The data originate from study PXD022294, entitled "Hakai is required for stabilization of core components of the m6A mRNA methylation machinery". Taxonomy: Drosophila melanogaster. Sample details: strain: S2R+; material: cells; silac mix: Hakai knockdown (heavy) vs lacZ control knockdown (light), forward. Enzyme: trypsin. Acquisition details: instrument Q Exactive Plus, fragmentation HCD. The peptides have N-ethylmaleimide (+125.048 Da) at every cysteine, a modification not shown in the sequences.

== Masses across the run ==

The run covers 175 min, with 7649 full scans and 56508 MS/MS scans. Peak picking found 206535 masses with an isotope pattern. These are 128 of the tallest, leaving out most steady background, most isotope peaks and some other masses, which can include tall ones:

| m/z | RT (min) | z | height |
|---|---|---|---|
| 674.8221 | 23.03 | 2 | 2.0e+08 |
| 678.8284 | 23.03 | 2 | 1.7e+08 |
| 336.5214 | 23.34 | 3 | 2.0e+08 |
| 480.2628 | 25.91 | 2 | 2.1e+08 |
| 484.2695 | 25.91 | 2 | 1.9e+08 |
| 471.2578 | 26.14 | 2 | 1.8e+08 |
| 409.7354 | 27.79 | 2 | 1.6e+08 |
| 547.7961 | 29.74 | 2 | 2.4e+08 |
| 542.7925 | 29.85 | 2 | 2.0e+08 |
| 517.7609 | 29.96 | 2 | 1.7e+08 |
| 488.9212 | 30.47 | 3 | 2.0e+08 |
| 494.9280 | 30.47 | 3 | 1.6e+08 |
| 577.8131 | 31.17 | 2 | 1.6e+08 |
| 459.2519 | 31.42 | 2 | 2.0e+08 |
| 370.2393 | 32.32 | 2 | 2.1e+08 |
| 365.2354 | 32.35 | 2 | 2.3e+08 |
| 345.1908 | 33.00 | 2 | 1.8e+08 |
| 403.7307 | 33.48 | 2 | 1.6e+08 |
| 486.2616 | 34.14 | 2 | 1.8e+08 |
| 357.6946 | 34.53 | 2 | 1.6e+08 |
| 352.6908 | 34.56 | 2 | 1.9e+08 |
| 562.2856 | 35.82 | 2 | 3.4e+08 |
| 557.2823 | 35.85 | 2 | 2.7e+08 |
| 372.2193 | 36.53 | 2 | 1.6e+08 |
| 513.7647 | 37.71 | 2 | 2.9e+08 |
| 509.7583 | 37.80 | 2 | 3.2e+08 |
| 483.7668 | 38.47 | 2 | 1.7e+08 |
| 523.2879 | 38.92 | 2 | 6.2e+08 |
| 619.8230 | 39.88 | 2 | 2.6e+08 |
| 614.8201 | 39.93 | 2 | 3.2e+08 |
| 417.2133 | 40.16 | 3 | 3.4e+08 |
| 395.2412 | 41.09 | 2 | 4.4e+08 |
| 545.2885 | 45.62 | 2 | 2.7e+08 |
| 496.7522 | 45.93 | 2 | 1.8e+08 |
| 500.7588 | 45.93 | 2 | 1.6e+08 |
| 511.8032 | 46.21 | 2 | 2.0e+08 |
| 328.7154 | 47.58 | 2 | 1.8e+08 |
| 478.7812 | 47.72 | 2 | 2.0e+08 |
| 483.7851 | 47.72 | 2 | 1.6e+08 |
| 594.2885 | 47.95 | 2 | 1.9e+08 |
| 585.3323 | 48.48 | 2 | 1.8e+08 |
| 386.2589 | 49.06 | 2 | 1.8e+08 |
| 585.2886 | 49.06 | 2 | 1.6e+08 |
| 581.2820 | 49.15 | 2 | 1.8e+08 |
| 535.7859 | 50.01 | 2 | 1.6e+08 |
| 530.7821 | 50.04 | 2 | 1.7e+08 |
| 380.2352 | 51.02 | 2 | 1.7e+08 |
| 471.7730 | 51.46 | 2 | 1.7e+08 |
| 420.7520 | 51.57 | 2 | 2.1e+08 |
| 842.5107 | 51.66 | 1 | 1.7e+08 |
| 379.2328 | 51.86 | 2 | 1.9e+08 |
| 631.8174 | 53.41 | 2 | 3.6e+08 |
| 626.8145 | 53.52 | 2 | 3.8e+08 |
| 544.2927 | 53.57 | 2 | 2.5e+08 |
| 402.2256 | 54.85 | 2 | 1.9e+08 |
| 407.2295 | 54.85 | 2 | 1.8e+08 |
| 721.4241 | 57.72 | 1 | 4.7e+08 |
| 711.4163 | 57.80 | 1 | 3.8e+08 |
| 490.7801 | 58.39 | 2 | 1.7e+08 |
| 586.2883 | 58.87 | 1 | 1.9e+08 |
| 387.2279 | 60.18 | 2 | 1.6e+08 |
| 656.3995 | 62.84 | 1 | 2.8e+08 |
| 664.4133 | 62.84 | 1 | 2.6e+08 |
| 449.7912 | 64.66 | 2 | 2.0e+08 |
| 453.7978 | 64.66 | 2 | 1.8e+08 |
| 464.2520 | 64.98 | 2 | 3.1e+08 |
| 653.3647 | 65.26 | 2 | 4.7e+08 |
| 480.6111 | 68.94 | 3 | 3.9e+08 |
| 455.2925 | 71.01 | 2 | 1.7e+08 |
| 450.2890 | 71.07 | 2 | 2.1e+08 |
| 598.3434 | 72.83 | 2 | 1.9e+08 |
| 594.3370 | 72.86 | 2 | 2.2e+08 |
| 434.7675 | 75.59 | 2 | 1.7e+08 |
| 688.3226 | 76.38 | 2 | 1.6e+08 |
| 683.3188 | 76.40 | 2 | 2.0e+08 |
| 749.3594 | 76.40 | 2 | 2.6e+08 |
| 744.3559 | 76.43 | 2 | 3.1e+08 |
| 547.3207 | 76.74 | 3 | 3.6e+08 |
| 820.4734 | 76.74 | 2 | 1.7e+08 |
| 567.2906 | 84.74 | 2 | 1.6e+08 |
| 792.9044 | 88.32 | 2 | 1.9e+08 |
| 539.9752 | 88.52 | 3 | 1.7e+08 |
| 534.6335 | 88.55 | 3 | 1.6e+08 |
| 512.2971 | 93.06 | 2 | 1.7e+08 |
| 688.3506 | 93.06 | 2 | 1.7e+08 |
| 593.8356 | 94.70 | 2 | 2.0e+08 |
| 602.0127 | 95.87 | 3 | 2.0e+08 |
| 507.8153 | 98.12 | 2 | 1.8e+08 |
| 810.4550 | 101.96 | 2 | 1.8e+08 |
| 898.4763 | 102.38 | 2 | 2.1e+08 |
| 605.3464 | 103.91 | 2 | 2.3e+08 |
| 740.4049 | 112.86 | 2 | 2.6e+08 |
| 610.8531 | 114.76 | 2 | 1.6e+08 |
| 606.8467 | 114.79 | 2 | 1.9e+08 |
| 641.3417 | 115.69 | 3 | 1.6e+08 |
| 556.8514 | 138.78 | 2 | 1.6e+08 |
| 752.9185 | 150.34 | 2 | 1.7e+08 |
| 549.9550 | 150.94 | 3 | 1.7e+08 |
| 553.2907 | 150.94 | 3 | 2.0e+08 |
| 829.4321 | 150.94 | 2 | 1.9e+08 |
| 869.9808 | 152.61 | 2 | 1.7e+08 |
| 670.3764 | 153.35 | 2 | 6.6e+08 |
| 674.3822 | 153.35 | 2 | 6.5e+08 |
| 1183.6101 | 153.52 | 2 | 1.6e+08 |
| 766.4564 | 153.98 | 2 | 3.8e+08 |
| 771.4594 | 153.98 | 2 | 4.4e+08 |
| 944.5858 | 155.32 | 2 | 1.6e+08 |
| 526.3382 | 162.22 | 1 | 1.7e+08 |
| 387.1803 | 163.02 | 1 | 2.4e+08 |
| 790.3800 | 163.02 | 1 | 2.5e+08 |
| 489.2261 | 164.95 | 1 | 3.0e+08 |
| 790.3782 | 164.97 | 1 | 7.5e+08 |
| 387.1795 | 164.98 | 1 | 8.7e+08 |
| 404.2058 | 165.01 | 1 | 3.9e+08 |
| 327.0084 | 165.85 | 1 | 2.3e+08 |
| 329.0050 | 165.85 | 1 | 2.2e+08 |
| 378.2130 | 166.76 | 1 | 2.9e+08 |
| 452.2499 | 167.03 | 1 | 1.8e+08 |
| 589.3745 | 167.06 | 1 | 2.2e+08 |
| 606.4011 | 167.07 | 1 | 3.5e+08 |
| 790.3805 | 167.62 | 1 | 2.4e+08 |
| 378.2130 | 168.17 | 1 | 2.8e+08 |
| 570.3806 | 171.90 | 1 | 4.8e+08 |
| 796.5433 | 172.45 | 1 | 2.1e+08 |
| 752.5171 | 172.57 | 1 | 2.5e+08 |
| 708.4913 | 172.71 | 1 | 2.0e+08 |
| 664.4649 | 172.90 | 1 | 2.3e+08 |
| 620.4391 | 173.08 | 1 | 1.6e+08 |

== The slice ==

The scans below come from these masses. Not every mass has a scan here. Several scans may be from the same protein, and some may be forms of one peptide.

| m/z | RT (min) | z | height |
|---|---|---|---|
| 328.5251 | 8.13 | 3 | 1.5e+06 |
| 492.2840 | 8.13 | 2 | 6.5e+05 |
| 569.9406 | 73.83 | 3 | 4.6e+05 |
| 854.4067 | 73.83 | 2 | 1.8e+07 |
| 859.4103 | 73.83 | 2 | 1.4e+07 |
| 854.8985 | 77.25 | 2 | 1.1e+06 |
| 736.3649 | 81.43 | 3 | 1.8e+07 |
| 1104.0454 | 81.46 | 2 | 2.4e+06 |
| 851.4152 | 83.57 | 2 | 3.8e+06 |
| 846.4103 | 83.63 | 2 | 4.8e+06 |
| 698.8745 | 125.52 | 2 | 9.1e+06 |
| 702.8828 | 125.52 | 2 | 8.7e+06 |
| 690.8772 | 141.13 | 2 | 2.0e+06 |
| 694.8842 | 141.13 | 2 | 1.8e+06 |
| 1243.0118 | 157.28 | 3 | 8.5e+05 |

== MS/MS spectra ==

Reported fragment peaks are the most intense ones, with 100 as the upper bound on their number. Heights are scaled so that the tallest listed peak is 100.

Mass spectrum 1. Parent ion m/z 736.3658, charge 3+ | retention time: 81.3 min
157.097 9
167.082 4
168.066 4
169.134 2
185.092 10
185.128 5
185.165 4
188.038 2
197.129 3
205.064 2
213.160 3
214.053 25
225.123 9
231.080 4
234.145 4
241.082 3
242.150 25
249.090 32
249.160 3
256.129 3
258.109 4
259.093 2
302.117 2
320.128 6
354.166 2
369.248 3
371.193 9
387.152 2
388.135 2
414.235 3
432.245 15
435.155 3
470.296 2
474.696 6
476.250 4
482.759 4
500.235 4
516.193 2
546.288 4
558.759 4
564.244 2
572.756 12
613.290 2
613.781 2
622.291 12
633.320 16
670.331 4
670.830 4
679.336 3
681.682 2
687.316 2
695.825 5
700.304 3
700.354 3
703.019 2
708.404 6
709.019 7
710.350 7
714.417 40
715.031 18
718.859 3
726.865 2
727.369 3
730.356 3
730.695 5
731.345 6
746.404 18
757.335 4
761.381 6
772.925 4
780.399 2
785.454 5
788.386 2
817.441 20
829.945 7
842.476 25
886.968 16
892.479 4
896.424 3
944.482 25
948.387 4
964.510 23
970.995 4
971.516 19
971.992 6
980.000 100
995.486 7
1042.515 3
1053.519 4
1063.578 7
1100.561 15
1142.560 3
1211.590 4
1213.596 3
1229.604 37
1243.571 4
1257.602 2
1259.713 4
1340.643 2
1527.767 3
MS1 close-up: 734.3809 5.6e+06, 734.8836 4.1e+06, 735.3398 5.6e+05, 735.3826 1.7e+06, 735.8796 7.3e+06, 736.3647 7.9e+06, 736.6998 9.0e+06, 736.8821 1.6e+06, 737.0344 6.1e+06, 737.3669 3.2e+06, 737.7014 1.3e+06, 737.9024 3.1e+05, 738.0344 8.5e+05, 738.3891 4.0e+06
Peak labels: 234.15 -> y2 +SK, 432.25 -> y4 +PT, 546.29 -> y5 +N, 633.32 -> y6 +S, 746.40 -> y7 +L, 817.44 -> y8 +A, 964.51 -> y9 +F, 482.76 -> y9++, 1063.58 -> y10 +V, 708.40 -> y13++ +RPV, 772.93 -> y14++ +E, 829.95 -> y15++ +N, 886.97 -> y16++ +N, 944.48 -> y17++ +D, 980.00 -> y18++ +A, 1053.52 -> y19++ +M(+15.99), 249.09 -> b2 +TM(+15.99), 320.13 -> b3 +A, 435.16 -> b4 +D, 948.39 -> b8, 474.70 -> b8++, 572.76 -> b10++ +PV, 1243.57 -> b11 +V, 622.29 -> b11++, 695.83 -> b12++ +F, 731.35 -> b13++ +A, 414.24 -> y4-H2O, 971.00 -> y18-H2O++, 185.09 -> b2-CH4SO, 231.08 -> b2-H2O, 256.13 -> b3-CH4SO, 302.12 -> b3-H2O, 564.24 -> b10-NH3++, 613.29 -> b11-H2O++, 613.78 -> b11-NH3++, 687.32 -> b12-NH3++, 715.03 -> parent-CH4SO+++, 730.36 -> parent-H2O+++, 730.70 -> parent-NH3+++, 169.13 -> int. PV-CO, 185.13 -> int. AL, 197.13 -> int. PV
ID: TM(+15.99)ADNNERPVVFALSNPTSK
Estimated probability: 99%
Protein: Malic enzyme (Men-b, Q9VB69)

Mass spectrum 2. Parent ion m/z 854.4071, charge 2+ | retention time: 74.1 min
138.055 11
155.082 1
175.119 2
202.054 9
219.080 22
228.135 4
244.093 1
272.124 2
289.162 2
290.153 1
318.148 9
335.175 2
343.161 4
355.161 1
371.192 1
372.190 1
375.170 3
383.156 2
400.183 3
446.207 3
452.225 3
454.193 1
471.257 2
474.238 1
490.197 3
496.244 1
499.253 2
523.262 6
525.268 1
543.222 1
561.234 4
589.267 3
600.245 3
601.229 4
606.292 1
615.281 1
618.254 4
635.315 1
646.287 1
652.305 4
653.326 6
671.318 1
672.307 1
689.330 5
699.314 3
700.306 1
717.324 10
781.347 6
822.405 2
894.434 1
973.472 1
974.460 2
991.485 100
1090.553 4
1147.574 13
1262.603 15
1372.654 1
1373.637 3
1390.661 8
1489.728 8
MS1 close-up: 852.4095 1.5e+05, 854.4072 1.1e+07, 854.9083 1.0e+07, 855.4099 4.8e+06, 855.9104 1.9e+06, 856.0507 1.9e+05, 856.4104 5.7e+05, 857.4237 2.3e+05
Peak labels: 175.12 -> y1 +R, 289.16 -> y2 +N, 452.23 -> y3 +Y, 523.26 -> y4 +A, 652.31 -> y5 +E, 781.35 -> y6 +E, 894.43 -> y7 +I, 991.49 -> y8 +P, 496.24 -> y8++, 1090.55 -> y9 +V, 1147.57 -> y10 +G, 1262.60 -> y11 +D, 1390.66 -> y12 +Q, 1489.73 -> y13 +V, 219.08 -> b2 +AM(+15.99), 318.15 -> b3 +V, 446.21 -> b4 +Q, 561.23 -> b5 +D, 618.25 -> b6 +G, 717.32 -> b7 +V, 973.47 -> y8-H2O, 974.46 -> y8-NH3, 1372.65 -> y12-H2O, 1373.64 -> y12-NH3, 155.08 -> b2-CH4SO, 543.22 -> b5-H2O, 600.25 -> b6-H2O, 601.23 -> b6-NH3, 653.33 -> b7-CH4SO, 699.31 -> b7-H2O, 290.15 -> a3, 689.33 -> a7, 822.41 -> parent-CH4SO++, 228.14 -> int. VQ, 244.09 -> int. QD, 272.12 -> int. DGV, 343.16 -> int. VQD, 375.17 -> int. M(+15.99)VQ, 400.18 -> int. VQDG, 490.20 -> int. M(+15.99)VQD
ID: AM(+15.99)VQDGVPIEEAYNR
Estimated probability: 99%
Protein: Malic enzyme (Men-b, Q9VB69)

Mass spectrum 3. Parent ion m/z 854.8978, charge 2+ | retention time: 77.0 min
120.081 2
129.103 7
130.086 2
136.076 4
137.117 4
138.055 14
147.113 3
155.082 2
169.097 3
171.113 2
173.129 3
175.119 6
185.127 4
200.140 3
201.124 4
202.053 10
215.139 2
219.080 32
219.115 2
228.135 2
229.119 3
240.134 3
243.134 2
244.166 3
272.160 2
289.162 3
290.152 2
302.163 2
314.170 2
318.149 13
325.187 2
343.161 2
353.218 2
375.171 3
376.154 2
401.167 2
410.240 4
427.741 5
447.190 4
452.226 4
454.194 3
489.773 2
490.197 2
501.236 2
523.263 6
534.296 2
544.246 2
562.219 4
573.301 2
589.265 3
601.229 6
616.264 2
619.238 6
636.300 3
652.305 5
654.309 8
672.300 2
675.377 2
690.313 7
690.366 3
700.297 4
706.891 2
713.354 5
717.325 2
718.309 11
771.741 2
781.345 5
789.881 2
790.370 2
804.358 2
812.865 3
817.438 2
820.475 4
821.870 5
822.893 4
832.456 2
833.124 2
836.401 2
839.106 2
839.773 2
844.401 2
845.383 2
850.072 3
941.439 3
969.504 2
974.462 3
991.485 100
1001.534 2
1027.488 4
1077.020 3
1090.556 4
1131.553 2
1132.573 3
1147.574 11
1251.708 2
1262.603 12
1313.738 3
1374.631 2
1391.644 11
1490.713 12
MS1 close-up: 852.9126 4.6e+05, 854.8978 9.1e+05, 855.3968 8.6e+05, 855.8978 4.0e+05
Compared with scan 2, this peptide measures about 0.98 Da heavier. Recurring here: scan 2's y3, y4, y5, y6, y8, y9, y10 and y11. Shifted by that mass: that scan's b4 to 447.19, b5 to 562.22, b6 to 619.24, b7 to 718.31, y12 to 1391.64.
Peak labels: 175.12 -> y1 +R, 289.16 -> y2 +N, 452.23 -> y3 +Y, 523.26 -> y4 +A, 652.31 -> y5 +E, 781.35 -> y6 +E, 991.49 -> y8 +PI, 1090.56 -> y9 +V, 1147.57 -> y10 +G, 1262.60 -> y11 +D, 1391.64 -> y12 +Q(+0.98), 1490.71 -> y13 +V, 219.08 -> b2 +AM(+15.99), 318.15 -> b3 +V, 447.19 -> b4 +Q(+0.98), 562.22 -> b5 +D, 619.24 -> b6 +G, 718.31 -> b7 +V, 974.46 -> y8-NH3, 155.08 -> b2-CH4SO, 601.23 -> b6-H2O, 654.31 -> b7-CH4SO, 700.30 -> b7-H2O, 290.15 -> a3, 690.31 -> a7, 822.89 -> parent-CH4SO++, 201.12 -> int. VQ(+0.98)-CO, 215.14 -> int. IE-CO, 229.12 -> int. VQ(+0.98), 243.13 -> int. IE, 376.15 -> int. M(+15.99)VQ(+0.98), 401.17 -> int. VQ(+0.98)DG, 136.08 -> Y immonium
ID: AM(+15.99)VQ(+0.98)DGVPIEEAYNR
Estimated probability: 99%
Protein: Malic enzyme (Men-b, Q9VB69)

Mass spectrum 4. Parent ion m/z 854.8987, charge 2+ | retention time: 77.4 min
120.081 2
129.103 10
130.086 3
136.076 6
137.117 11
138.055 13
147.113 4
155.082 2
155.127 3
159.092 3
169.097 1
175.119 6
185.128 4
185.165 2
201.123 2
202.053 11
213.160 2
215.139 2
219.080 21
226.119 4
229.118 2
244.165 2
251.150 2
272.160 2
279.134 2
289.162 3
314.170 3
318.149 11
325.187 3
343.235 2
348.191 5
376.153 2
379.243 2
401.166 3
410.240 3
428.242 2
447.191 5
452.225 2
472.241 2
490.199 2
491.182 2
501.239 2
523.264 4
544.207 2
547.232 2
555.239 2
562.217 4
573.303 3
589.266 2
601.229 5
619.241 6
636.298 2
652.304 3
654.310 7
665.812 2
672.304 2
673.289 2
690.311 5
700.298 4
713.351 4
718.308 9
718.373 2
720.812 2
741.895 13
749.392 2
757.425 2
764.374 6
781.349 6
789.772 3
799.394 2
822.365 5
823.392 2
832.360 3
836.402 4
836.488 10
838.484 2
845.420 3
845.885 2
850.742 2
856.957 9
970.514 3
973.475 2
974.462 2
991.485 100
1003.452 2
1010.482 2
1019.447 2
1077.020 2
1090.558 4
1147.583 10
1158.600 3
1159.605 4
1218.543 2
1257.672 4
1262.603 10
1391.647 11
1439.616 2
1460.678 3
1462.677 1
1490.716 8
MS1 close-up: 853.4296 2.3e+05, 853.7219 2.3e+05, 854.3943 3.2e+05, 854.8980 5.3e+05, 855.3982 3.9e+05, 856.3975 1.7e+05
Same precursor as scan 3 and at about the same time. Shared peaks include scan 3's y5, y6, y8, y9, y10, y11, y12 and y13.
Peak labels: 175.12 -> y1 +R, 289.16 -> y2 +N, 452.23 -> y3 +Y, 523.26 -> y4 +A, 652.30 -> y5 +E, 781.35 -> y6 +E, 991.49 -> y8 +PI, 1090.56 -> y9 +V, 1147.58 -> y10 +G, 1262.60 -> y11 +D, 1391.65 -> y12 +Q(+0.98), 1490.72 -> y13 +V, 219.08 -> b2 +AM(+15.99), 318.15 -> b3 +V, 447.19 -> b4 +Q(+0.98), 562.22 -> b5 +D, 619.24 -> b6 +G, 718.31 -> b7 +V, 973.48 -> y8-H2O, 974.46 -> y8-NH3, 155.08 -> b2-CH4SO, 544.21 -> b5-H2O, 555.24 -> b6-CH4SO, 601.23 -> b6-H2O, 654.31 -> b7-CH4SO, 700.30 -> b7-H2O, 690.31 -> a7, 845.89 -> parent-H2O++, 201.12 -> int. VQ(+0.98)-CO, 229.12 -> int. VQ(+0.98), 376.15 -> int. M(+15.99)VQ(+0.98), 401.17 -> int. VQ(+0.98)DG, 491.18 -> int. M(+15.99)VQ(+0.98)D, 136.08 -> Y immonium
ID: AM(+15.99)VQ(+0.98)DGVPIEEAYNR
Estimated probability: 99%
Protein: Malic enzyme (Men-b, Q9VB69)

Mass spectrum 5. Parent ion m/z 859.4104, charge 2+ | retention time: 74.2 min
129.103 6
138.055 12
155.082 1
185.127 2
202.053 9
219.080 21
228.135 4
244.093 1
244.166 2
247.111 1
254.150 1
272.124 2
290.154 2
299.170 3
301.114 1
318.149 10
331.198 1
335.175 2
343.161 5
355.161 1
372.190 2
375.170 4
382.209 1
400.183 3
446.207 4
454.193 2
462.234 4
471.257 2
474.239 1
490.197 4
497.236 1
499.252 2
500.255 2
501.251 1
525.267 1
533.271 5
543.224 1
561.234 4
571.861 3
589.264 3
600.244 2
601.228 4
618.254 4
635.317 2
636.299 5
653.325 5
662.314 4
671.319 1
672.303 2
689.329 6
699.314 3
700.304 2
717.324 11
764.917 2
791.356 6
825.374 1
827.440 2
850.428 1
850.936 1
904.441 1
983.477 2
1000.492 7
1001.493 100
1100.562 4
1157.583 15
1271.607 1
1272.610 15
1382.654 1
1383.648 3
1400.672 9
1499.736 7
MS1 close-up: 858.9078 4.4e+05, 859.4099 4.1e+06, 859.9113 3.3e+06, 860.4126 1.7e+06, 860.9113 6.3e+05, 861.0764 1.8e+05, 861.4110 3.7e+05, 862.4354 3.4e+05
Relative to scan 2, this peptide measures about 10.01 Da heavier. The peaks in common include scan 2's b2, b3, b4, b5, b6 and b7. Shifted by that mass: scan 2's y1 to 185.13, y2 to 299.17, y3 to 462.23, y4 to 533.27, y5 to 662.31.
Peak labels: 185.13 -> y1 +R(+10.01), 299.17 -> y2 +N, 462.23 -> y3 +Y, 533.27 -> y4 +A, 662.31 -> y5 +E, 791.36 -> y6 +E, 904.44 -> y7 +I, 1001.49 -> y8 +P, 501.25 -> y8++, 1100.56 -> y9 +V, 1157.58 -> y10 +G, 1272.61 -> y11 +D, 1400.67 -> y12 +Q, 1499.74 -> y13 +V, 219.08 -> b2 +AM(+15.99), 318.15 -> b3 +V, 446.21 -> b4 +Q, 561.23 -> b5 +D, 618.25 -> b6 +G, 717.32 -> b7 +V, 983.48 -> y8-H2O, 1382.65 -> y12-H2O, 1383.65 -> y12-NH3, 155.08 -> b2-CH4SO, 254.15 -> b3-CH4SO, 382.21 -> b4-CH4SO, 497.24 -> b5-CH4SO, 543.22 -> b5-H2O, 600.24 -> b6-H2O, 601.23 -> b6-NH3, 653.33 -> b7-CH4SO, 699.31 -> b7-H2O, 700.30 -> b7-NH3, 290.15 -> a3, 689.33 -> a7, 228.14 -> int. VQ, 244.09 -> int. QD, 247.11 -> int. M(+15.99)V, 272.12 -> int. DGV, 301.11 -> int. QDG, 343.16 -> int. VQD, 375.17 -> int. M(+15.99)VQ, 400.18 -> int. VQDG, 490.20 -> int. M(+15.99)VQD
ID: AM(+15.99)VQDGVPIEEAYNR(+10.01)
Estimated probability: 99%
Protein: Malic enzyme (Men-b, Q9VB69)

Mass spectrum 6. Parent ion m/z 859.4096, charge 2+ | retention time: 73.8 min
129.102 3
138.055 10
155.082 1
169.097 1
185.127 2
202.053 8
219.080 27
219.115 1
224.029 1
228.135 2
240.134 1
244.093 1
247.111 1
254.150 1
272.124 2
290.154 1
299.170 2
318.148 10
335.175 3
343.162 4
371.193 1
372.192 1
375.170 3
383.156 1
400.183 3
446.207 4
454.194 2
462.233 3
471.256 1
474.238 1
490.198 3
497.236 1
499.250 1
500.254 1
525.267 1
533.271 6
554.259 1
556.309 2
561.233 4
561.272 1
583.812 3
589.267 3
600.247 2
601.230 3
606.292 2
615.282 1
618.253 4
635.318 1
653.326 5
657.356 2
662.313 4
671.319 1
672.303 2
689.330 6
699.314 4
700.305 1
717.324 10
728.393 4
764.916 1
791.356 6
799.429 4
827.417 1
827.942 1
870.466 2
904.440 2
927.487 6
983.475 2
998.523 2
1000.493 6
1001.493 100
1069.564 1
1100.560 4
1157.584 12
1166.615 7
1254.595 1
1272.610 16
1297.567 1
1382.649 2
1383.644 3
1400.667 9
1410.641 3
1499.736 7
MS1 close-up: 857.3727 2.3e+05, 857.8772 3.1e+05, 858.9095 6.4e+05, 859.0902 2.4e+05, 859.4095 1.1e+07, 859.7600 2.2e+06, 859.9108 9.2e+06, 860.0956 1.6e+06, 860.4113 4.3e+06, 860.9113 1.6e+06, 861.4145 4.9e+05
Same precursor as scan 5 and at about the same time. Shared peaks include scan 5's y6, y7, y8, y9, y10, y11, y12 and y13.
Peak labels: 185.13 -> y1 +R(+10.01), 299.17 -> y2 +N, 462.23 -> y3 +Y, 533.27 -> y4 +A, 662.31 -> y5 +E, 791.36 -> y6 +E, 904.44 -> y7 +I, 1001.49 -> y8 +P, 1100.56 -> y9 +V, 1157.58 -> y10 +G, 1272.61 -> y11 +D, 1400.67 -> y12 +Q, 1499.74 -> y13 +V, 219.08 -> b2 +AM(+15.99), 318.15 -> b3 +V, 446.21 -> b4 +Q, 561.23 -> b5 +D, 618.25 -> b6 +G, 717.32 -> b7 +V, 983.48 -> y8-H2O, 1254.60 -> y11-H2O, 1382.65 -> y12-H2O, 1383.64 -> y12-NH3, 155.08 -> b2-CH4SO, 254.15 -> b3-CH4SO, 497.24 -> b5-CH4SO, 554.26 -> b6-CH4SO, 600.25 -> b6-H2O, 601.23 -> b6-NH3, 653.33 -> b7-CH4SO, 699.31 -> b7-H2O, 290.15 -> a3, 689.33 -> a7, 219.12 -> int. M(+15.99)V-CO, 228.14 -> int. VQ, 244.09 -> int. QD, 247.11 -> int. M(+15.99)V, 272.12 -> int. DGV, 343.16 -> int. VQD, 375.17 -> int. M(+15.99)VQ, 400.18 -> int. VQDG, 490.20 -> int. M(+15.99)VQD
ID: AM(+15.99)VQDGVPIEEAYNR(+10.01)
Estimated probability: 99%
Protein: Malic enzyme (Men-b, Q9VB69)

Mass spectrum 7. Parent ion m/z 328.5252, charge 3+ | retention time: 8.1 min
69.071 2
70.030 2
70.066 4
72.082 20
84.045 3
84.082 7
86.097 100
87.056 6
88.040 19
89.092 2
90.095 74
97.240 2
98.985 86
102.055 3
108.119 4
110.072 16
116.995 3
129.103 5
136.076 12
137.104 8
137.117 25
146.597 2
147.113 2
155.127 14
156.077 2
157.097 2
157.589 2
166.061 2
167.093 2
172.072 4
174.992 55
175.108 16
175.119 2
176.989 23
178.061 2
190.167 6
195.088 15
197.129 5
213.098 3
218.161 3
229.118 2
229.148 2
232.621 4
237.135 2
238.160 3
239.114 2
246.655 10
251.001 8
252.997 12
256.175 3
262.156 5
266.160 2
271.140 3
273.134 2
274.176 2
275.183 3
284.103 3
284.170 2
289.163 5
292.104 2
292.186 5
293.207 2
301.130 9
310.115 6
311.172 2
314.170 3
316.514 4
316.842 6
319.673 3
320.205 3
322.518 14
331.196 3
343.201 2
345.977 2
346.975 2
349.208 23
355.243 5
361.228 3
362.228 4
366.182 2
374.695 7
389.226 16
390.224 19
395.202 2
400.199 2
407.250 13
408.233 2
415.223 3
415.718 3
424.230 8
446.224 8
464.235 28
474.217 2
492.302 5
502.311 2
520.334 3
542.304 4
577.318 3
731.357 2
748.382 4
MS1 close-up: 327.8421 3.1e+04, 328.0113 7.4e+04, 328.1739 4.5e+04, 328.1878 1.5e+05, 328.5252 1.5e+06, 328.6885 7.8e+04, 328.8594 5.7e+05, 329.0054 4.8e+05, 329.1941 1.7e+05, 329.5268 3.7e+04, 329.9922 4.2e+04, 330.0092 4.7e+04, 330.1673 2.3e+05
Peak labels: 155.13 -> y1 +K(+8.01), 292.19 -> y2 +H, 146.60 -> y2++, 349.21 -> y3 +G, 175.11 -> y3++, 464.24 -> y4 +D, 232.62 -> y4++, 577.32 -> y5 +L, 289.16 -> y5++, 748.38 -> y7 +GN, 374.70 -> y7++, 424.23 -> y8++ +V, 293.21 -> b3 +K(+8.01)VG, 407.25 -> b4 +N, 520.33 -> b5 +L, 415.22 -> b8++ +DGH, 137.12 -> y1-H2O, 274.18 -> y2-H2O, 331.20 -> y3-H2O, 446.22 -> y4-H2O, 731.36 -> y7-NH3, 366.18 -> y7-NH3++, 415.72 -> y8-NH3++, 390.22 -> b4-NH3, 271.14 -> int. VGN, 310.12 -> int. DGH, 72.08 -> V immonium, 86.10 -> L/I immonium, 87.06 -> N immonium, 88.04 -> D immonium, 110.07 -> H immonium
ID: K(+8.01)VGNLDGHK(+8.01)
Estimated probability: 99%
Protein: Malic enzyme (Men-b, Q9VB69)

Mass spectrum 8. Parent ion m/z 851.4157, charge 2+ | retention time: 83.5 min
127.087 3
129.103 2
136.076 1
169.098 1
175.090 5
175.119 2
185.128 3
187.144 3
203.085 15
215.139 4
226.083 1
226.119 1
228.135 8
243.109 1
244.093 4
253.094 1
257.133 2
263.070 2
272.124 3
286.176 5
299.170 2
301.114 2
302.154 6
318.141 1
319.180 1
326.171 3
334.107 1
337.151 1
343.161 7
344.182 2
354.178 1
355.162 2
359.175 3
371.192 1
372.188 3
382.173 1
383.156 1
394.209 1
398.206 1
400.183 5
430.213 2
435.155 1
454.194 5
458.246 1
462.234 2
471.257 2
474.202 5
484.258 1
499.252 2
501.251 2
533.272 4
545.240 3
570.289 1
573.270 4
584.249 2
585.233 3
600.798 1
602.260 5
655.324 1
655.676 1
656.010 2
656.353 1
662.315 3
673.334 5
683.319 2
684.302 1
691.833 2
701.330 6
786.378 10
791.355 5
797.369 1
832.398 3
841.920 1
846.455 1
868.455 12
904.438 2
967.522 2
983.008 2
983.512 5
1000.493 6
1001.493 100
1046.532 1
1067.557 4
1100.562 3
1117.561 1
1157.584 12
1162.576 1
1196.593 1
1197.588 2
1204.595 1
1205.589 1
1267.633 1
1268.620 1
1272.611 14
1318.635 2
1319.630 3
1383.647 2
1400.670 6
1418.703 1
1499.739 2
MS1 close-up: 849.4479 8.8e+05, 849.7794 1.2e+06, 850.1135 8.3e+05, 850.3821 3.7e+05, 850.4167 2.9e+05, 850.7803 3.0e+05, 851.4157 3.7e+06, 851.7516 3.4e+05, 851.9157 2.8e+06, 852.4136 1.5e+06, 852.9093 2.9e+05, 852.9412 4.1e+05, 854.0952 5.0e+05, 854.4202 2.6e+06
Relative to scan 6, this peptide measures about 15.99 Da lighter. Recurring here: that scan's y6, y7, y8, y9, y10, y11, y12 and y13. Moved by the same mass: scan 6's b3 to 302.15, b4 to 430.21, b5 to 545.24, b6 to 602.26, b7 to 701.33.
Peak labels: 185.13 -> y1 +R(+10.01), 299.17 -> y2 +N, 462.23 -> y3 +Y, 533.27 -> y4 +A, 662.32 -> y5 +E, 791.36 -> y6 +E, 904.44 -> y7 +I, 1001.49 -> y8 +P, 501.25 -> y8++, 1100.56 -> y9 +V, 1157.58 -> y10 +G, 1272.61 -> y11 +D, 1400.67 -> y12 +Q, 1499.74 -> y13 +V, 203.09 -> b2 +AM, 302.15 -> b3 +V, 430.21 -> b4 +Q, 545.24 -> b5 +D, 602.26 -> b6 +G, 701.33 -> b7 +V, 570.29 -> y10-H2O++, 1383.65 -> y12-NH3, 691.83 -> y12-H2O++, 584.25 -> b6-H2O, 585.23 -> b6-NH3, 683.32 -> b7-H2O, 684.30 -> b7-NH3, 175.09 -> a2, 673.33 -> a7, 228.14 -> int. VQ, 244.09 -> int. QD, 272.12 -> int. DGV, 301.11 -> int. QDG, 343.16 -> int. VQD, 359.18 -> int. MVQ, 400.18 -> int. VQDG, 474.20 -> int. MVQD, 136.08 -> Y immonium
ID: AMVQDGVPIEEAYNR(+10.01)
Estimated probability: 99%
Protein: Malic enzyme (Men-b, Q9VB69)

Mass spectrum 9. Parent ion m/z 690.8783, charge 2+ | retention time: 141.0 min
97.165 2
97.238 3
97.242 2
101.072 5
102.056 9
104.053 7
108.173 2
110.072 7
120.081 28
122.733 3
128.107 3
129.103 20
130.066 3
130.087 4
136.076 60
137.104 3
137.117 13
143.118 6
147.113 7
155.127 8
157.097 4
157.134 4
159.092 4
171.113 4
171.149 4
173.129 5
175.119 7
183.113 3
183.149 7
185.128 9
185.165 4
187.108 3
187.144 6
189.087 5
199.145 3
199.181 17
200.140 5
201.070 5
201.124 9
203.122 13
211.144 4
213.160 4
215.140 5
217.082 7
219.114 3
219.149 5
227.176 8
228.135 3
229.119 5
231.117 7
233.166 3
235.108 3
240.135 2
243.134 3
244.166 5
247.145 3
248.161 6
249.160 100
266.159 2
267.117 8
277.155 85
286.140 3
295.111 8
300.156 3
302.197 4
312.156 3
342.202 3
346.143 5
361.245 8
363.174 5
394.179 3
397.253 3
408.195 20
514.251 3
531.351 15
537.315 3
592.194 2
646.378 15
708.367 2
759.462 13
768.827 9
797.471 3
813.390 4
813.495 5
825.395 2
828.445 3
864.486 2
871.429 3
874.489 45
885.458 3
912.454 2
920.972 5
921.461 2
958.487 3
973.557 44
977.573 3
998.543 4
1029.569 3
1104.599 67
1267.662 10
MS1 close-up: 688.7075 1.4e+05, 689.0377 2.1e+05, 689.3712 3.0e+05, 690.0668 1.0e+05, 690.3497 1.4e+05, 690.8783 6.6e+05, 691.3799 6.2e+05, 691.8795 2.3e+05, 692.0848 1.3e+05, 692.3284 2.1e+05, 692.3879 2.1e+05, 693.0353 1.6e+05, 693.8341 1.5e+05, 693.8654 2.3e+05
Peak labels: 147.11 -> y1 +K, 248.16 -> y2 +T, 361.25 -> y3 +L, 531.35 -> y5 +GL, 646.38 -> y6 +D, 759.46 -> y7 +I, 874.49 -> y8 +D, 973.56 -> y9 +V, 1104.60 -> y10 +M, 1267.66 -> y11 +Y, 277.16 -> b2 +IY, 408.20 -> b3 +M, 129.10 -> y1-H2O, 130.09 -> y1-NH3, 249.16 -> a2, 143.12 -> int. GL-CO, 171.11 -> int. GL, 187.14 -> int. LT-CO, 199.18 -> int. LL-CO, 201.12 -> int. DI-CO, 203.12 -> int. MV-CO, 215.14 -> int. LT, 227.18 -> int. LL, 229.12 -> int. DI, 231.12 -> int. MV, 267.12 -> int. YM-CO, 286.14 -> int. IDG, 295.11 -> int. YM, 346.14 -> int. MVD, 394.18 -> int. YMV, 104.05 -> M immonium, 136.08 -> Y immonium
ID: IYMVDIDGLLTK
Estimated probability: 99%
Protein: Malic enzyme (Men-b, Q9VB69)

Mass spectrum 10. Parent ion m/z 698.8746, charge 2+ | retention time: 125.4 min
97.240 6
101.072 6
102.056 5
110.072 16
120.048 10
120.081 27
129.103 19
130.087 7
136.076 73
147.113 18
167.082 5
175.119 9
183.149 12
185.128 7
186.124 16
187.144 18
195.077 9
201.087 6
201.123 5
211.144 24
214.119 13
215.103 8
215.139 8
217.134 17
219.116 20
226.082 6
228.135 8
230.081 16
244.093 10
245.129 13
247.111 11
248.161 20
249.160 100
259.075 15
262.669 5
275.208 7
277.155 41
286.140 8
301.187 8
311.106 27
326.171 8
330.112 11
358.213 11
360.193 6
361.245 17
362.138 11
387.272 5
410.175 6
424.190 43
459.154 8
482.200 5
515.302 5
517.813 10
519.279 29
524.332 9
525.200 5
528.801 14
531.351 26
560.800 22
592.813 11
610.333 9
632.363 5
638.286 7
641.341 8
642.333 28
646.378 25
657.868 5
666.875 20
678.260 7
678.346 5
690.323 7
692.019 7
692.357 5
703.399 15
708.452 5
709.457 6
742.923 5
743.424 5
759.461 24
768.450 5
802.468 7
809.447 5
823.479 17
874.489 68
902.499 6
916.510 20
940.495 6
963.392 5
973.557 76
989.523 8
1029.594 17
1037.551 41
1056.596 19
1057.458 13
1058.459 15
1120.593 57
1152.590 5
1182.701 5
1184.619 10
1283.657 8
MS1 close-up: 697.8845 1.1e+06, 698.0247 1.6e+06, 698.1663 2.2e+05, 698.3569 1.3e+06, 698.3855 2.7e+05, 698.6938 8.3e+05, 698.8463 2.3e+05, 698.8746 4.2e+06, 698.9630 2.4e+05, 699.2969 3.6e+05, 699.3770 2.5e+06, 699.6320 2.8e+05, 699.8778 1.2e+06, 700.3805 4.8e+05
Relative to scan 9, this peptide measures about 15.99 Da heavier. Recurring here: that scan's y1, y2, y3, y5, y6, y7, y8 and y9. Moved by the same mass: scan 9's b3 to 424.19, y10 to 1120.59, y11 to 1283.66.
Peak labels: 147.11 -> y1 +K, 248.16 -> y2 +T, 361.25 -> y3 +L, 531.35 -> y5 +GL, 646.38 -> y6 +D, 759.46 -> y7 +I, 874.49 -> y8 +D, 973.56 -> y9 +V, 1120.59 -> y10 +M(+15.99), 560.80 -> y10++, 1283.66 -> y11 +Y, 642.33 -> y11++, 277.16 -> b2 +IY, 424.19 -> b3 +M(+15.99), 638.29 -> b5 +VD, 129.10 -> y1-H2O, 130.09 -> y1-NH3, 1056.60 -> y10-CH4SO, 528.80 -> y10-CH4SO++, 610.33 -> y11-CH4SO++, 360.19 -> b3-CH4SO, 249.16 -> a2, 666.88 -> parent-CH4SO++, 187.14 -> int. LT-CO, 215.10 -> int. VD, 215.14 -> int. LT, 219.12 -> int. M(+15.99)V-CO, 247.11 -> int. M(+15.99)V, 286.14 -> int. IDG, 311.11 -> int. YM(+15.99), 362.14 -> int. M(+15.99)VD, 410.18 -> int. YM(+15.99)V, 525.20 -> int. YM(+15.99)VD, 136.08 -> Y immonium
ID: IYM(+15.99)VDIDGLLTK
Estimated probability: 99%
Protein: Malic enzyme (Men-b, Q9VB69)
Looks chimeric with: QM(+15.99)AEMAVDAVLNVADIEKK (3+), giving 275.21 -> y2, 632.36 -> y5, 678.26 -> b6, 703.40 -> y6, 802.47 -> y7, 916.51 -> y8, 963.39 -> b9, 1029.59 -> y9

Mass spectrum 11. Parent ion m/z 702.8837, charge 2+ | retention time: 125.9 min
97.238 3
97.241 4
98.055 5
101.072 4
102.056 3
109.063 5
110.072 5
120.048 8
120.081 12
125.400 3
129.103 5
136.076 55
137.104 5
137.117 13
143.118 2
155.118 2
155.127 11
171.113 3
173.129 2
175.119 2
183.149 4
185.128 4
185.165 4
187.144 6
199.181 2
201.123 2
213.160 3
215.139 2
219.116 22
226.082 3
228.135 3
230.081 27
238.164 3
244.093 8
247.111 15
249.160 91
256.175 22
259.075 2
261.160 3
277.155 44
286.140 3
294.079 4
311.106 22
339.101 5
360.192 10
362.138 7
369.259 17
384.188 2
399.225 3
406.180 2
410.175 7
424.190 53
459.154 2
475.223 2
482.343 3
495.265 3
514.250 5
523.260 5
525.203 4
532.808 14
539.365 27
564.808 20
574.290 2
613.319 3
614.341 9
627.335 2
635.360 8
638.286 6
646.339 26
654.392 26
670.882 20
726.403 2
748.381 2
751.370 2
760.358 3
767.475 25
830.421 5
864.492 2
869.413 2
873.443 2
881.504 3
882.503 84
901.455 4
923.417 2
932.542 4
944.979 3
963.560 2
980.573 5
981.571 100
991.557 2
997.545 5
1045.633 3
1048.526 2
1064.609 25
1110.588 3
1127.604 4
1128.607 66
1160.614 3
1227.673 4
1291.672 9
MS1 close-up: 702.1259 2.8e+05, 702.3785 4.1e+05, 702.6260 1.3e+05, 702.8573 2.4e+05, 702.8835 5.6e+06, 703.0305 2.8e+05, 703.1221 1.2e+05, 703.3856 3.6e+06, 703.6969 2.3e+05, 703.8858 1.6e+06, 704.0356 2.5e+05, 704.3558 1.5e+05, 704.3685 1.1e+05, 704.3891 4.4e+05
Compared with scan 10, the neutral mass is about 8.02 Da heavier. The peaks in common include scan 10's b2, b3 and b5. Moved by the same mass: that scan's y1 to 155.13, y2 to 256.18, y3 to 369.26, y5 to 539.37, y6 to 654.39.
Peak labels: 155.13 -> y1 +K(+8.01), 256.18 -> y2 +T, 369.26 -> y3 +L, 482.34 -> y4 +L, 539.37 -> y5 +G, 654.39 -> y6 +D, 767.48 -> y7 +I, 882.50 -> y8 +D, 981.57 -> y9 +V, 1128.61 -> y10 +M(+15.99), 564.81 -> y10++, 1291.67 -> y11 +Y, 646.34 -> y11++, 277.16 -> b2 +IY, 424.19 -> b3 +M(+15.99), 523.26 -> b4 +V, 638.29 -> b5 +D, 751.37 -> b6 +I, 923.42 -> b8 +DG, 137.12 -> y1-H2O, 238.16 -> y2-H2O, 864.49 -> y8-H2O, 963.56 -> y9-H2O, 1064.61 -> y10-CH4SO, 1110.59 -> y10-H2O, 532.81 -> y10-CH4SO++, 1227.67 -> y11-CH4SO, 614.34 -> y11-CH4SO++, 360.19 -> b3-CH4SO, 406.18 -> b3-H2O, 574.29 -> b5-CH4SO, 249.16 -> a2, 495.27 -> a4, 670.88 -> parent-CH4SO++, 143.12 -> int. GL-CO, 171.11 -> int. GL, 187.14 -> int. LT-CO, 215.14 -> int. LT, 219.12 -> int. M(+15.99)V-CO, 247.11 -> int. M(+15.99)V, 286.14 -> int. IDG, 311.11 -> int. YM(+15.99), 362.14 -> int. M(+15.99)VD, 399.23 -> int. IDGL, 410.18 -> int. YM(+15.99)V, 475.22 -> int. M(+15.99)VDI, 525.20 -> int. YM(+15.99)VD, 136.08 -> Y immonium
ID: IYM(+15.99)VDIDGLLTK(+8.01)
Estimated probability: 99%
Protein: Malic enzyme (Men-b, Q9VB69)

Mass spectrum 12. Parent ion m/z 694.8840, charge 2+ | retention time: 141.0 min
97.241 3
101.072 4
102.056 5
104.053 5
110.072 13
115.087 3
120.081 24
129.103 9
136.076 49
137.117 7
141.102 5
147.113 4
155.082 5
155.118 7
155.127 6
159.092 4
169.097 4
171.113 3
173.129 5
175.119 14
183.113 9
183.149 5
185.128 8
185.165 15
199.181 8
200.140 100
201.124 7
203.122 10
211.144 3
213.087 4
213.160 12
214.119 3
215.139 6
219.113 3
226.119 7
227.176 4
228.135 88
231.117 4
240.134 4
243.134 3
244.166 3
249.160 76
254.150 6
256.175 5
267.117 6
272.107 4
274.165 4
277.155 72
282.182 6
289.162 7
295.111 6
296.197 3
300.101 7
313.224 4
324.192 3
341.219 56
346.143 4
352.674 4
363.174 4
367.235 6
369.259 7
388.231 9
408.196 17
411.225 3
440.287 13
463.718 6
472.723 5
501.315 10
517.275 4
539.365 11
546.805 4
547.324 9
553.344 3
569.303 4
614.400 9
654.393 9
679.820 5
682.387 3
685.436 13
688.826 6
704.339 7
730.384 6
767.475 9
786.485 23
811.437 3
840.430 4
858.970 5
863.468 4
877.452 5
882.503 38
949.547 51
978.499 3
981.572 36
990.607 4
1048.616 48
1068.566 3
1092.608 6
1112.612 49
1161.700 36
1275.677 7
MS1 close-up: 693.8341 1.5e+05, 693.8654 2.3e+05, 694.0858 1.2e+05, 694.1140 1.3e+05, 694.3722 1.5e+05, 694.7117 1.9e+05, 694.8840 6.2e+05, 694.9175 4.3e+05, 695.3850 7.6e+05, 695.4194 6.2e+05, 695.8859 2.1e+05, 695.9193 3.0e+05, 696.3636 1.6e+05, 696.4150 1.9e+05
Against scan 9, this peptide measures about 8.01 Da heavier. Recurring here: that scan's b2 and b3. Shifted by that mass: scan 9's y1 to 155.13, y2 to 256.18, y3 to 369.26, y5 to 539.37, y6 to 654.39.
Peak labels: 155.13 -> y1 +K(+8.01), 256.18 -> y2 +T, 369.26 -> y3 +L, 539.37 -> y5 +GL, 654.39 -> y6 +D, 767.48 -> y7 +I, 882.50 -> y8 +D, 981.57 -> y9 +V, 1112.61 -> y10 +M, 1275.68 -> y11 +Y, 277.16 -> b2 +IY, 408.20 -> b3 +M, 137.12 -> y1-H2O, 249.16 -> a2, 346.14 -> int. MVD, 104.05 -> M immonium, 136.08 -> Y immonium
ID: IYMVDIDGLLTK(+8.01)
Estimated probability: 99%
Protein: Malic enzyme (Men-b, Q9VB69)

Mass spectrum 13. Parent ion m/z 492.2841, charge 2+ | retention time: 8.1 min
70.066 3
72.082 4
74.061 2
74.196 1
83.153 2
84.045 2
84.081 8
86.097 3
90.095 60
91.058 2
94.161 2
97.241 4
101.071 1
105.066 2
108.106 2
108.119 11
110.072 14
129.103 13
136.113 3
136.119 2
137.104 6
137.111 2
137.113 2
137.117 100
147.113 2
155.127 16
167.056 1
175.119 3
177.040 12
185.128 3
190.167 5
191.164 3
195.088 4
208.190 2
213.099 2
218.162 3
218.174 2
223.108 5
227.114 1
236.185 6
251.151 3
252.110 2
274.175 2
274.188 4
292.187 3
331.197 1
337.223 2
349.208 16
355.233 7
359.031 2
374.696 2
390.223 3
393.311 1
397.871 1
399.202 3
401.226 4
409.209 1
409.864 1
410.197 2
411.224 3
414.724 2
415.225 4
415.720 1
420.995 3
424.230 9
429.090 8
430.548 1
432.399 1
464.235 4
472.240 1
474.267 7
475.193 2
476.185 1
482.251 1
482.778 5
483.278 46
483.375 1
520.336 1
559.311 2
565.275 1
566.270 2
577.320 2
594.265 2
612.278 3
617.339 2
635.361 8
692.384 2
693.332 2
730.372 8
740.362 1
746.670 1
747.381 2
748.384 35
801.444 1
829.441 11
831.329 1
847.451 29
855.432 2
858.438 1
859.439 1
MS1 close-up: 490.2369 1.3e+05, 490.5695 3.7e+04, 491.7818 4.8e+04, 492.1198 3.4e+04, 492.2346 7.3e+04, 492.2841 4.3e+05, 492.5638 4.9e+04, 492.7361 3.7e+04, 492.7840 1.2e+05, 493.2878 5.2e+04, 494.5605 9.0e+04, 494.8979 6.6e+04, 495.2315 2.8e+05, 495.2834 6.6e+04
Same neutral mass as scan 7, in a different charge state and at about the same time. Shared peaks include scan 7's y1, y2, y3, y4, y5, y7, y7++ and y8++.
Peak labels: 155.13 -> y1 +K(+8.01), 292.19 -> y2 +H, 349.21 -> y3 +G, 464.24 -> y4 +D, 577.32 -> y5 +L, 748.38 -> y7 +GN, 374.70 -> y7++, 847.45 -> y8 +V, 424.23 -> y8++, 236.19 -> b2 +K(+8.01)V, 520.34 -> b5 +GNL, 635.36 -> b6 +D, 692.38 -> b7 +G, 829.44 -> b8 +H, 415.23 -> b8++, 137.12 -> y1-H2O, 274.18 -> y2-H2O, 331.20 -> y3-H2O, 559.31 -> y5-H2O, 730.37 -> y7-H2O, 415.72 -> y8-NH3++, 218.17 -> b2-H2O, 390.22 -> b4-NH3, 208.19 -> a2, 801.44 -> a8, 483.28 -> parent-H2O++, 72.08 -> V immonium, 86.10 -> L/I immonium, 110.07 -> H immonium
ID: K(+8.01)VGNLDGHK(+8.01)
Estimated probability: 99%
Protein: Malic enzyme (Men-b, Q9VB69)

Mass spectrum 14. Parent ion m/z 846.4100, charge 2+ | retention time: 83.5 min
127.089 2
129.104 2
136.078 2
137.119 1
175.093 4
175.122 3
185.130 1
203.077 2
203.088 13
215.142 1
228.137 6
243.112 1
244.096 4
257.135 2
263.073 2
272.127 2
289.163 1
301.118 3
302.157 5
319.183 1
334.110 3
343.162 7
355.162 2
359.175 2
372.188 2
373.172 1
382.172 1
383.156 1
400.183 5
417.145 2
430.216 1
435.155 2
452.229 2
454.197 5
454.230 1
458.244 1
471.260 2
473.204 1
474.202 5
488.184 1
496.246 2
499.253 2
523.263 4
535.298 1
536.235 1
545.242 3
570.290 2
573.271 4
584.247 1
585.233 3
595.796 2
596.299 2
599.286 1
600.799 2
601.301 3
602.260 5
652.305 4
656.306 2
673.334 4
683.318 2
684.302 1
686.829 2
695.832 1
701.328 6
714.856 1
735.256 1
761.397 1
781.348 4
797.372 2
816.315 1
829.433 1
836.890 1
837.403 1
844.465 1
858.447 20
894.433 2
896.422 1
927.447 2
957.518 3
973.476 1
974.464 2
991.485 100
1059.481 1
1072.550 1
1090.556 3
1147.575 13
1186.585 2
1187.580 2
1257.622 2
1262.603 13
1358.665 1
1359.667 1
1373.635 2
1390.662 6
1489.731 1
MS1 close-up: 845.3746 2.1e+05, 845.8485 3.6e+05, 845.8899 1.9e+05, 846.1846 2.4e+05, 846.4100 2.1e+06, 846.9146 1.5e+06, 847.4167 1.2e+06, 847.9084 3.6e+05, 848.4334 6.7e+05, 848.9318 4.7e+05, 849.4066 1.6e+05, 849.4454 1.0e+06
Relative to scan 8, this peptide measures about 10.01 Da lighter. Recurring here: scan 8's b2, b3, b4, b5, b6 and b7. Moved by the same mass: scan 8's y1 to 175.12, y2 to 289.16, y3 to 452.23, y4 to 523.26, y5 to 652.31.
Peak labels: 175.12 -> y1 +R, 289.16 -> y2 +N, 452.23 -> y3 +Y, 523.26 -> y4 +A, 652.31 -> y5 +E, 781.35 -> y6 +E, 894.43 -> y7 +I, 991.49 -> y8 +P, 496.25 -> y8++, 1090.56 -> y9 +V, 1147.58 -> y10 +G, 1262.60 -> y11 +D, 1390.66 -> y12 +Q, 695.83 -> y12++, 1489.73 -> y13 +V, 203.09 -> b2 +AM, 302.16 -> b3 +V, 430.22 -> b4 +Q, 545.24 -> b5 +D, 602.26 -> b6 +G, 701.33 -> b7 +V, 973.48 -> y8-H2O, 974.46 -> y8-NH3, 1072.55 -> y9-H2O, 1373.64 -> y12-NH3, 686.83 -> y12-H2O++, 584.25 -> b6-H2O, 585.23 -> b6-NH3, 683.32 -> b7-H2O, 684.30 -> b7-NH3, 175.09 -> a2, 673.33 -> a7, 837.40 -> parent-H2O++, 343.16 -> int. VQD, 359.18 -> int. MVQ, 400.18 -> int. VQDG, 474.20 -> int. MVQD, 136.08 -> Y immonium
ID: AMVQDGVPIEEAYNR
Estimated probability: 99%
Protein: Malic enzyme (Men-b, Q9VB69)

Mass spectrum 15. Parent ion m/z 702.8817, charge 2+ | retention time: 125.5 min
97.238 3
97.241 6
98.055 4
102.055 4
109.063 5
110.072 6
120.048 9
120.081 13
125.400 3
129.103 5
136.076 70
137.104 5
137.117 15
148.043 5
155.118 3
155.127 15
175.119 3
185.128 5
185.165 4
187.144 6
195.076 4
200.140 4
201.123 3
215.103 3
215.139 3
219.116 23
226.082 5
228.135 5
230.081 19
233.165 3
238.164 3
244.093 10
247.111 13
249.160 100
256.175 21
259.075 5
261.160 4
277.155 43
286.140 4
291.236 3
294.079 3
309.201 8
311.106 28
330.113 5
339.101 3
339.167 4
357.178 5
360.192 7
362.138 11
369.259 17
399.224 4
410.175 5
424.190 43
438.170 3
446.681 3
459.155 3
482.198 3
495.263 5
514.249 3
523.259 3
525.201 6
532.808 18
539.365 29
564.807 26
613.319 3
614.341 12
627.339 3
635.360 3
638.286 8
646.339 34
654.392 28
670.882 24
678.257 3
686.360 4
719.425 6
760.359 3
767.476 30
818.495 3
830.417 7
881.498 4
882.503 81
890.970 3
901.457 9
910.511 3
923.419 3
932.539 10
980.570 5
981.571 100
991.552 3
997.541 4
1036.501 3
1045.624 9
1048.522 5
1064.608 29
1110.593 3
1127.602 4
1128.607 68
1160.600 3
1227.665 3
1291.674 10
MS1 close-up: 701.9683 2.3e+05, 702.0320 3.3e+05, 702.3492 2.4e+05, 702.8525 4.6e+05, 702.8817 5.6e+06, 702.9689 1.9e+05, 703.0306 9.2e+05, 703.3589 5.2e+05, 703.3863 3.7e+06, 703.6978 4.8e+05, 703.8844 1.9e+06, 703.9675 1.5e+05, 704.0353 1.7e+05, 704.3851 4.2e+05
Same precursor as scan 11 and at about the same time. Recurring here: that scan's y6, y7, y8, y9, y10, y10++, y11 and y11++.
Peak labels: 155.13 -> y1 +K(+8.01), 256.18 -> y2 +T, 369.26 -> y3 +L, 539.37 -> y5 +GL, 654.39 -> y6 +D, 767.48 -> y7 +I, 882.50 -> y8 +D, 981.57 -> y9 +V, 1128.61 -> y10 +M(+15.99), 564.81 -> y10++, 1291.67 -> y11 +Y, 646.34 -> y11++, 277.16 -> b2 +IY, 424.19 -> b3 +M(+15.99), 523.26 -> b4 +V, 638.29 -> b5 +D, 923.42 -> b8 +IDG, 1036.50 -> b9 +L, 137.12 -> y1-H2O, 238.16 -> y2-H2O, 1064.61 -> y10-CH4SO, 1110.59 -> y10-H2O, 532.81 -> y10-CH4SO++, 1227.67 -> y11-CH4SO, 614.34 -> y11-CH4SO++, 360.19 -> b3-CH4SO, 249.16 -> a2, 495.26 -> a4, 670.88 -> parent-CH4SO++, 187.14 -> int. LT-CO, 215.10 -> int. VD, 215.14 -> int. LT, 219.12 -> int. M(+15.99)V-CO, 247.11 -> int. M(+15.99)V, 286.14 -> int. IDG, 311.11 -> int. YM(+15.99), 362.14 -> int. M(+15.99)VD, 399.22 -> int. IDGL, 410.18 -> int. YM(+15.99)V, 525.20 -> int. YM(+15.99)VD, 136.08 -> Y immonium
ID: IYM(+15.99)VDIDGLLTK(+8.01)
Estimated probability: 99%
Protein: Malic enzyme (Men-b, Q9VB69)

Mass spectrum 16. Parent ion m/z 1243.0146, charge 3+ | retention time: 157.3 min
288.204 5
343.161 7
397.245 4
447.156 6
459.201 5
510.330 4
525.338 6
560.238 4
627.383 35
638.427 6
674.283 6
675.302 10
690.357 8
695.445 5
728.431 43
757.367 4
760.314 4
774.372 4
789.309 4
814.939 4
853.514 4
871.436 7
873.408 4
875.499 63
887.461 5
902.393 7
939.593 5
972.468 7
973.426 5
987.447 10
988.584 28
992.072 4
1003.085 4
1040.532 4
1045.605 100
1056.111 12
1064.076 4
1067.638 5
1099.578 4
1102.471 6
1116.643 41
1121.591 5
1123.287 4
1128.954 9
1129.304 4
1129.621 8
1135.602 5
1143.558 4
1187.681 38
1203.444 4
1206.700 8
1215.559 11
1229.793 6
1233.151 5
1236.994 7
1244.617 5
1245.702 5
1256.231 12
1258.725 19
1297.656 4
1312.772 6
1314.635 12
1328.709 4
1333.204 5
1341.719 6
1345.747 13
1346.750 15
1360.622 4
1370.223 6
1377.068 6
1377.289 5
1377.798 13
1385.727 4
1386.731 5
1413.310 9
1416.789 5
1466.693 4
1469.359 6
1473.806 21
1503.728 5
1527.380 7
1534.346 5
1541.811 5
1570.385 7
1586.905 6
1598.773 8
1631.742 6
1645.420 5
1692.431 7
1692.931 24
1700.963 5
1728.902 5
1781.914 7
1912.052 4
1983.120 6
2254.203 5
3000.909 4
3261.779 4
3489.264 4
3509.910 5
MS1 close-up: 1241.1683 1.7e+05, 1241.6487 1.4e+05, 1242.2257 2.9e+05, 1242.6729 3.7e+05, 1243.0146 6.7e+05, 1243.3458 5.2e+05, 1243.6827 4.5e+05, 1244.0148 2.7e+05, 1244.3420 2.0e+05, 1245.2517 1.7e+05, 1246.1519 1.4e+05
Peak labels: 288.20 -> y2 +LR, 627.38 -> y5 +PEI, 728.43 -> y6 +T, 875.50 -> y7 +F, 988.58 -> y8 +I, 1045.61 -> y9 +G, 1116.64 -> y10 +A, 1187.68 -> y11 +A, 1258.73 -> y12 +A, 1345.75 -> y13 +S, 1416.79 -> y14 +A, 1473.81 -> y15 +G, 1586.91 -> y16 +I, 1983.12 -> y20, 992.07 -> y20++, 1056.11 -> y21++ +K, 1206.70 -> y24++ +STI, 1256.23 -> y25++ +V, 1312.77 -> y26++ +I, 1377.29 -> y27++ +E, 1469.36 -> y29++ +LA, 1570.39 -> y31++ +SD, 1692.43 -> y33++ +PM(+15.99), 343.16 -> b3 +DIN, 674.28 -> b6 +PM(+15.99)S, 789.31 -> b7 +D, 902.39 -> b8 +L, 973.43 -> b9 +A, 1102.47 -> b10 +E, 1215.56 -> b11 +I, 1314.64 -> b12 +V, 1328.71 -> y13-NH3, 1598.77 -> b15-NH3, 1541.81 -> b31-NH3++, 1236.99 -> parent-NH3+++, 397.25 -> int. PSVL, 447.16 -> int. PM(+15.99)SD, 510.33 -> int. PSVLI, 560.24 -> int. PM(+15.99)SDL, 1346.75 -> y13 iso1, 1377.80 -> y27++ iso1, 1692.93 -> y33++ iso1
ID: DINPM(+15.99)SDLAEIVSTIKPSVLIGASAAAGIFTPEILR at M+1
Estimated probability: 99%
Protein: Malic enzyme (Men-b, Q9VB69)

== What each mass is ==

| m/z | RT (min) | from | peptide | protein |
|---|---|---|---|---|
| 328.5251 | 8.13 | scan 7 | K(+8.01)VGNLDGHK(+8.01) | Men-b |
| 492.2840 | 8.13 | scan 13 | K(+8.01)VGNLDGHK(+8.01) | Men-b |
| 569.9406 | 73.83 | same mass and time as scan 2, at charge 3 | AM(+15.99)VQDGVPIEEAYNR | Men-b |
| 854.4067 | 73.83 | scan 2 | AM(+15.99)VQDGVPIEEAYNR | Men-b |
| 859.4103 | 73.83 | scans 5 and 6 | AM(+15.99)VQDGVPIEEAYNR(+10.01) | Men-b |
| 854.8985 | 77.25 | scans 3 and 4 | AM(+15.99)VQ(+0.98)DGVPIEEAYNR | Men-b |
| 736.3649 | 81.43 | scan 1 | TM(+15.99)ADNNERPVVFALSNPTSK | Men-b |
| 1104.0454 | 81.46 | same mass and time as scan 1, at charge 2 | TM(+15.99)ADNNERPVVFALSNPTSK | Men-b |
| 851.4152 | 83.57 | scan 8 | AMVQDGVPIEEAYNR(+10.01) | Men-b |
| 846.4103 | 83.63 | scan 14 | AMVQDGVPIEEAYNR | Men-b |
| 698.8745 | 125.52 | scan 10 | IYM(+15.99)VDIDGLLTK | Men-b |
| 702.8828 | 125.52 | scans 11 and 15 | IYM(+15.99)VDIDGLLTK(+8.01) | Men-b |
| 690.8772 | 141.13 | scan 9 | IYMVDIDGLLTK | Men-b |
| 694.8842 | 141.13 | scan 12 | IYMVDIDGLLTK(+8.01) | Men-b |
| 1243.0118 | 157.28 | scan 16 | DINPM(+15.99)SDLAEIVSTIKPSVLIGASAAAGIFTPEILR at M+1 | Men-b |

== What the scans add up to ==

- Scans 1, 2, 3, 4, 5, 6, 7, 8, 9, 10, 11, 12, 13, 14, 15 and 16: 5 peptides of Malic enzyme (Men-b, Q9VB69). These scans cover residues 354-380, 383-391 and 397-452 of its 617 residues.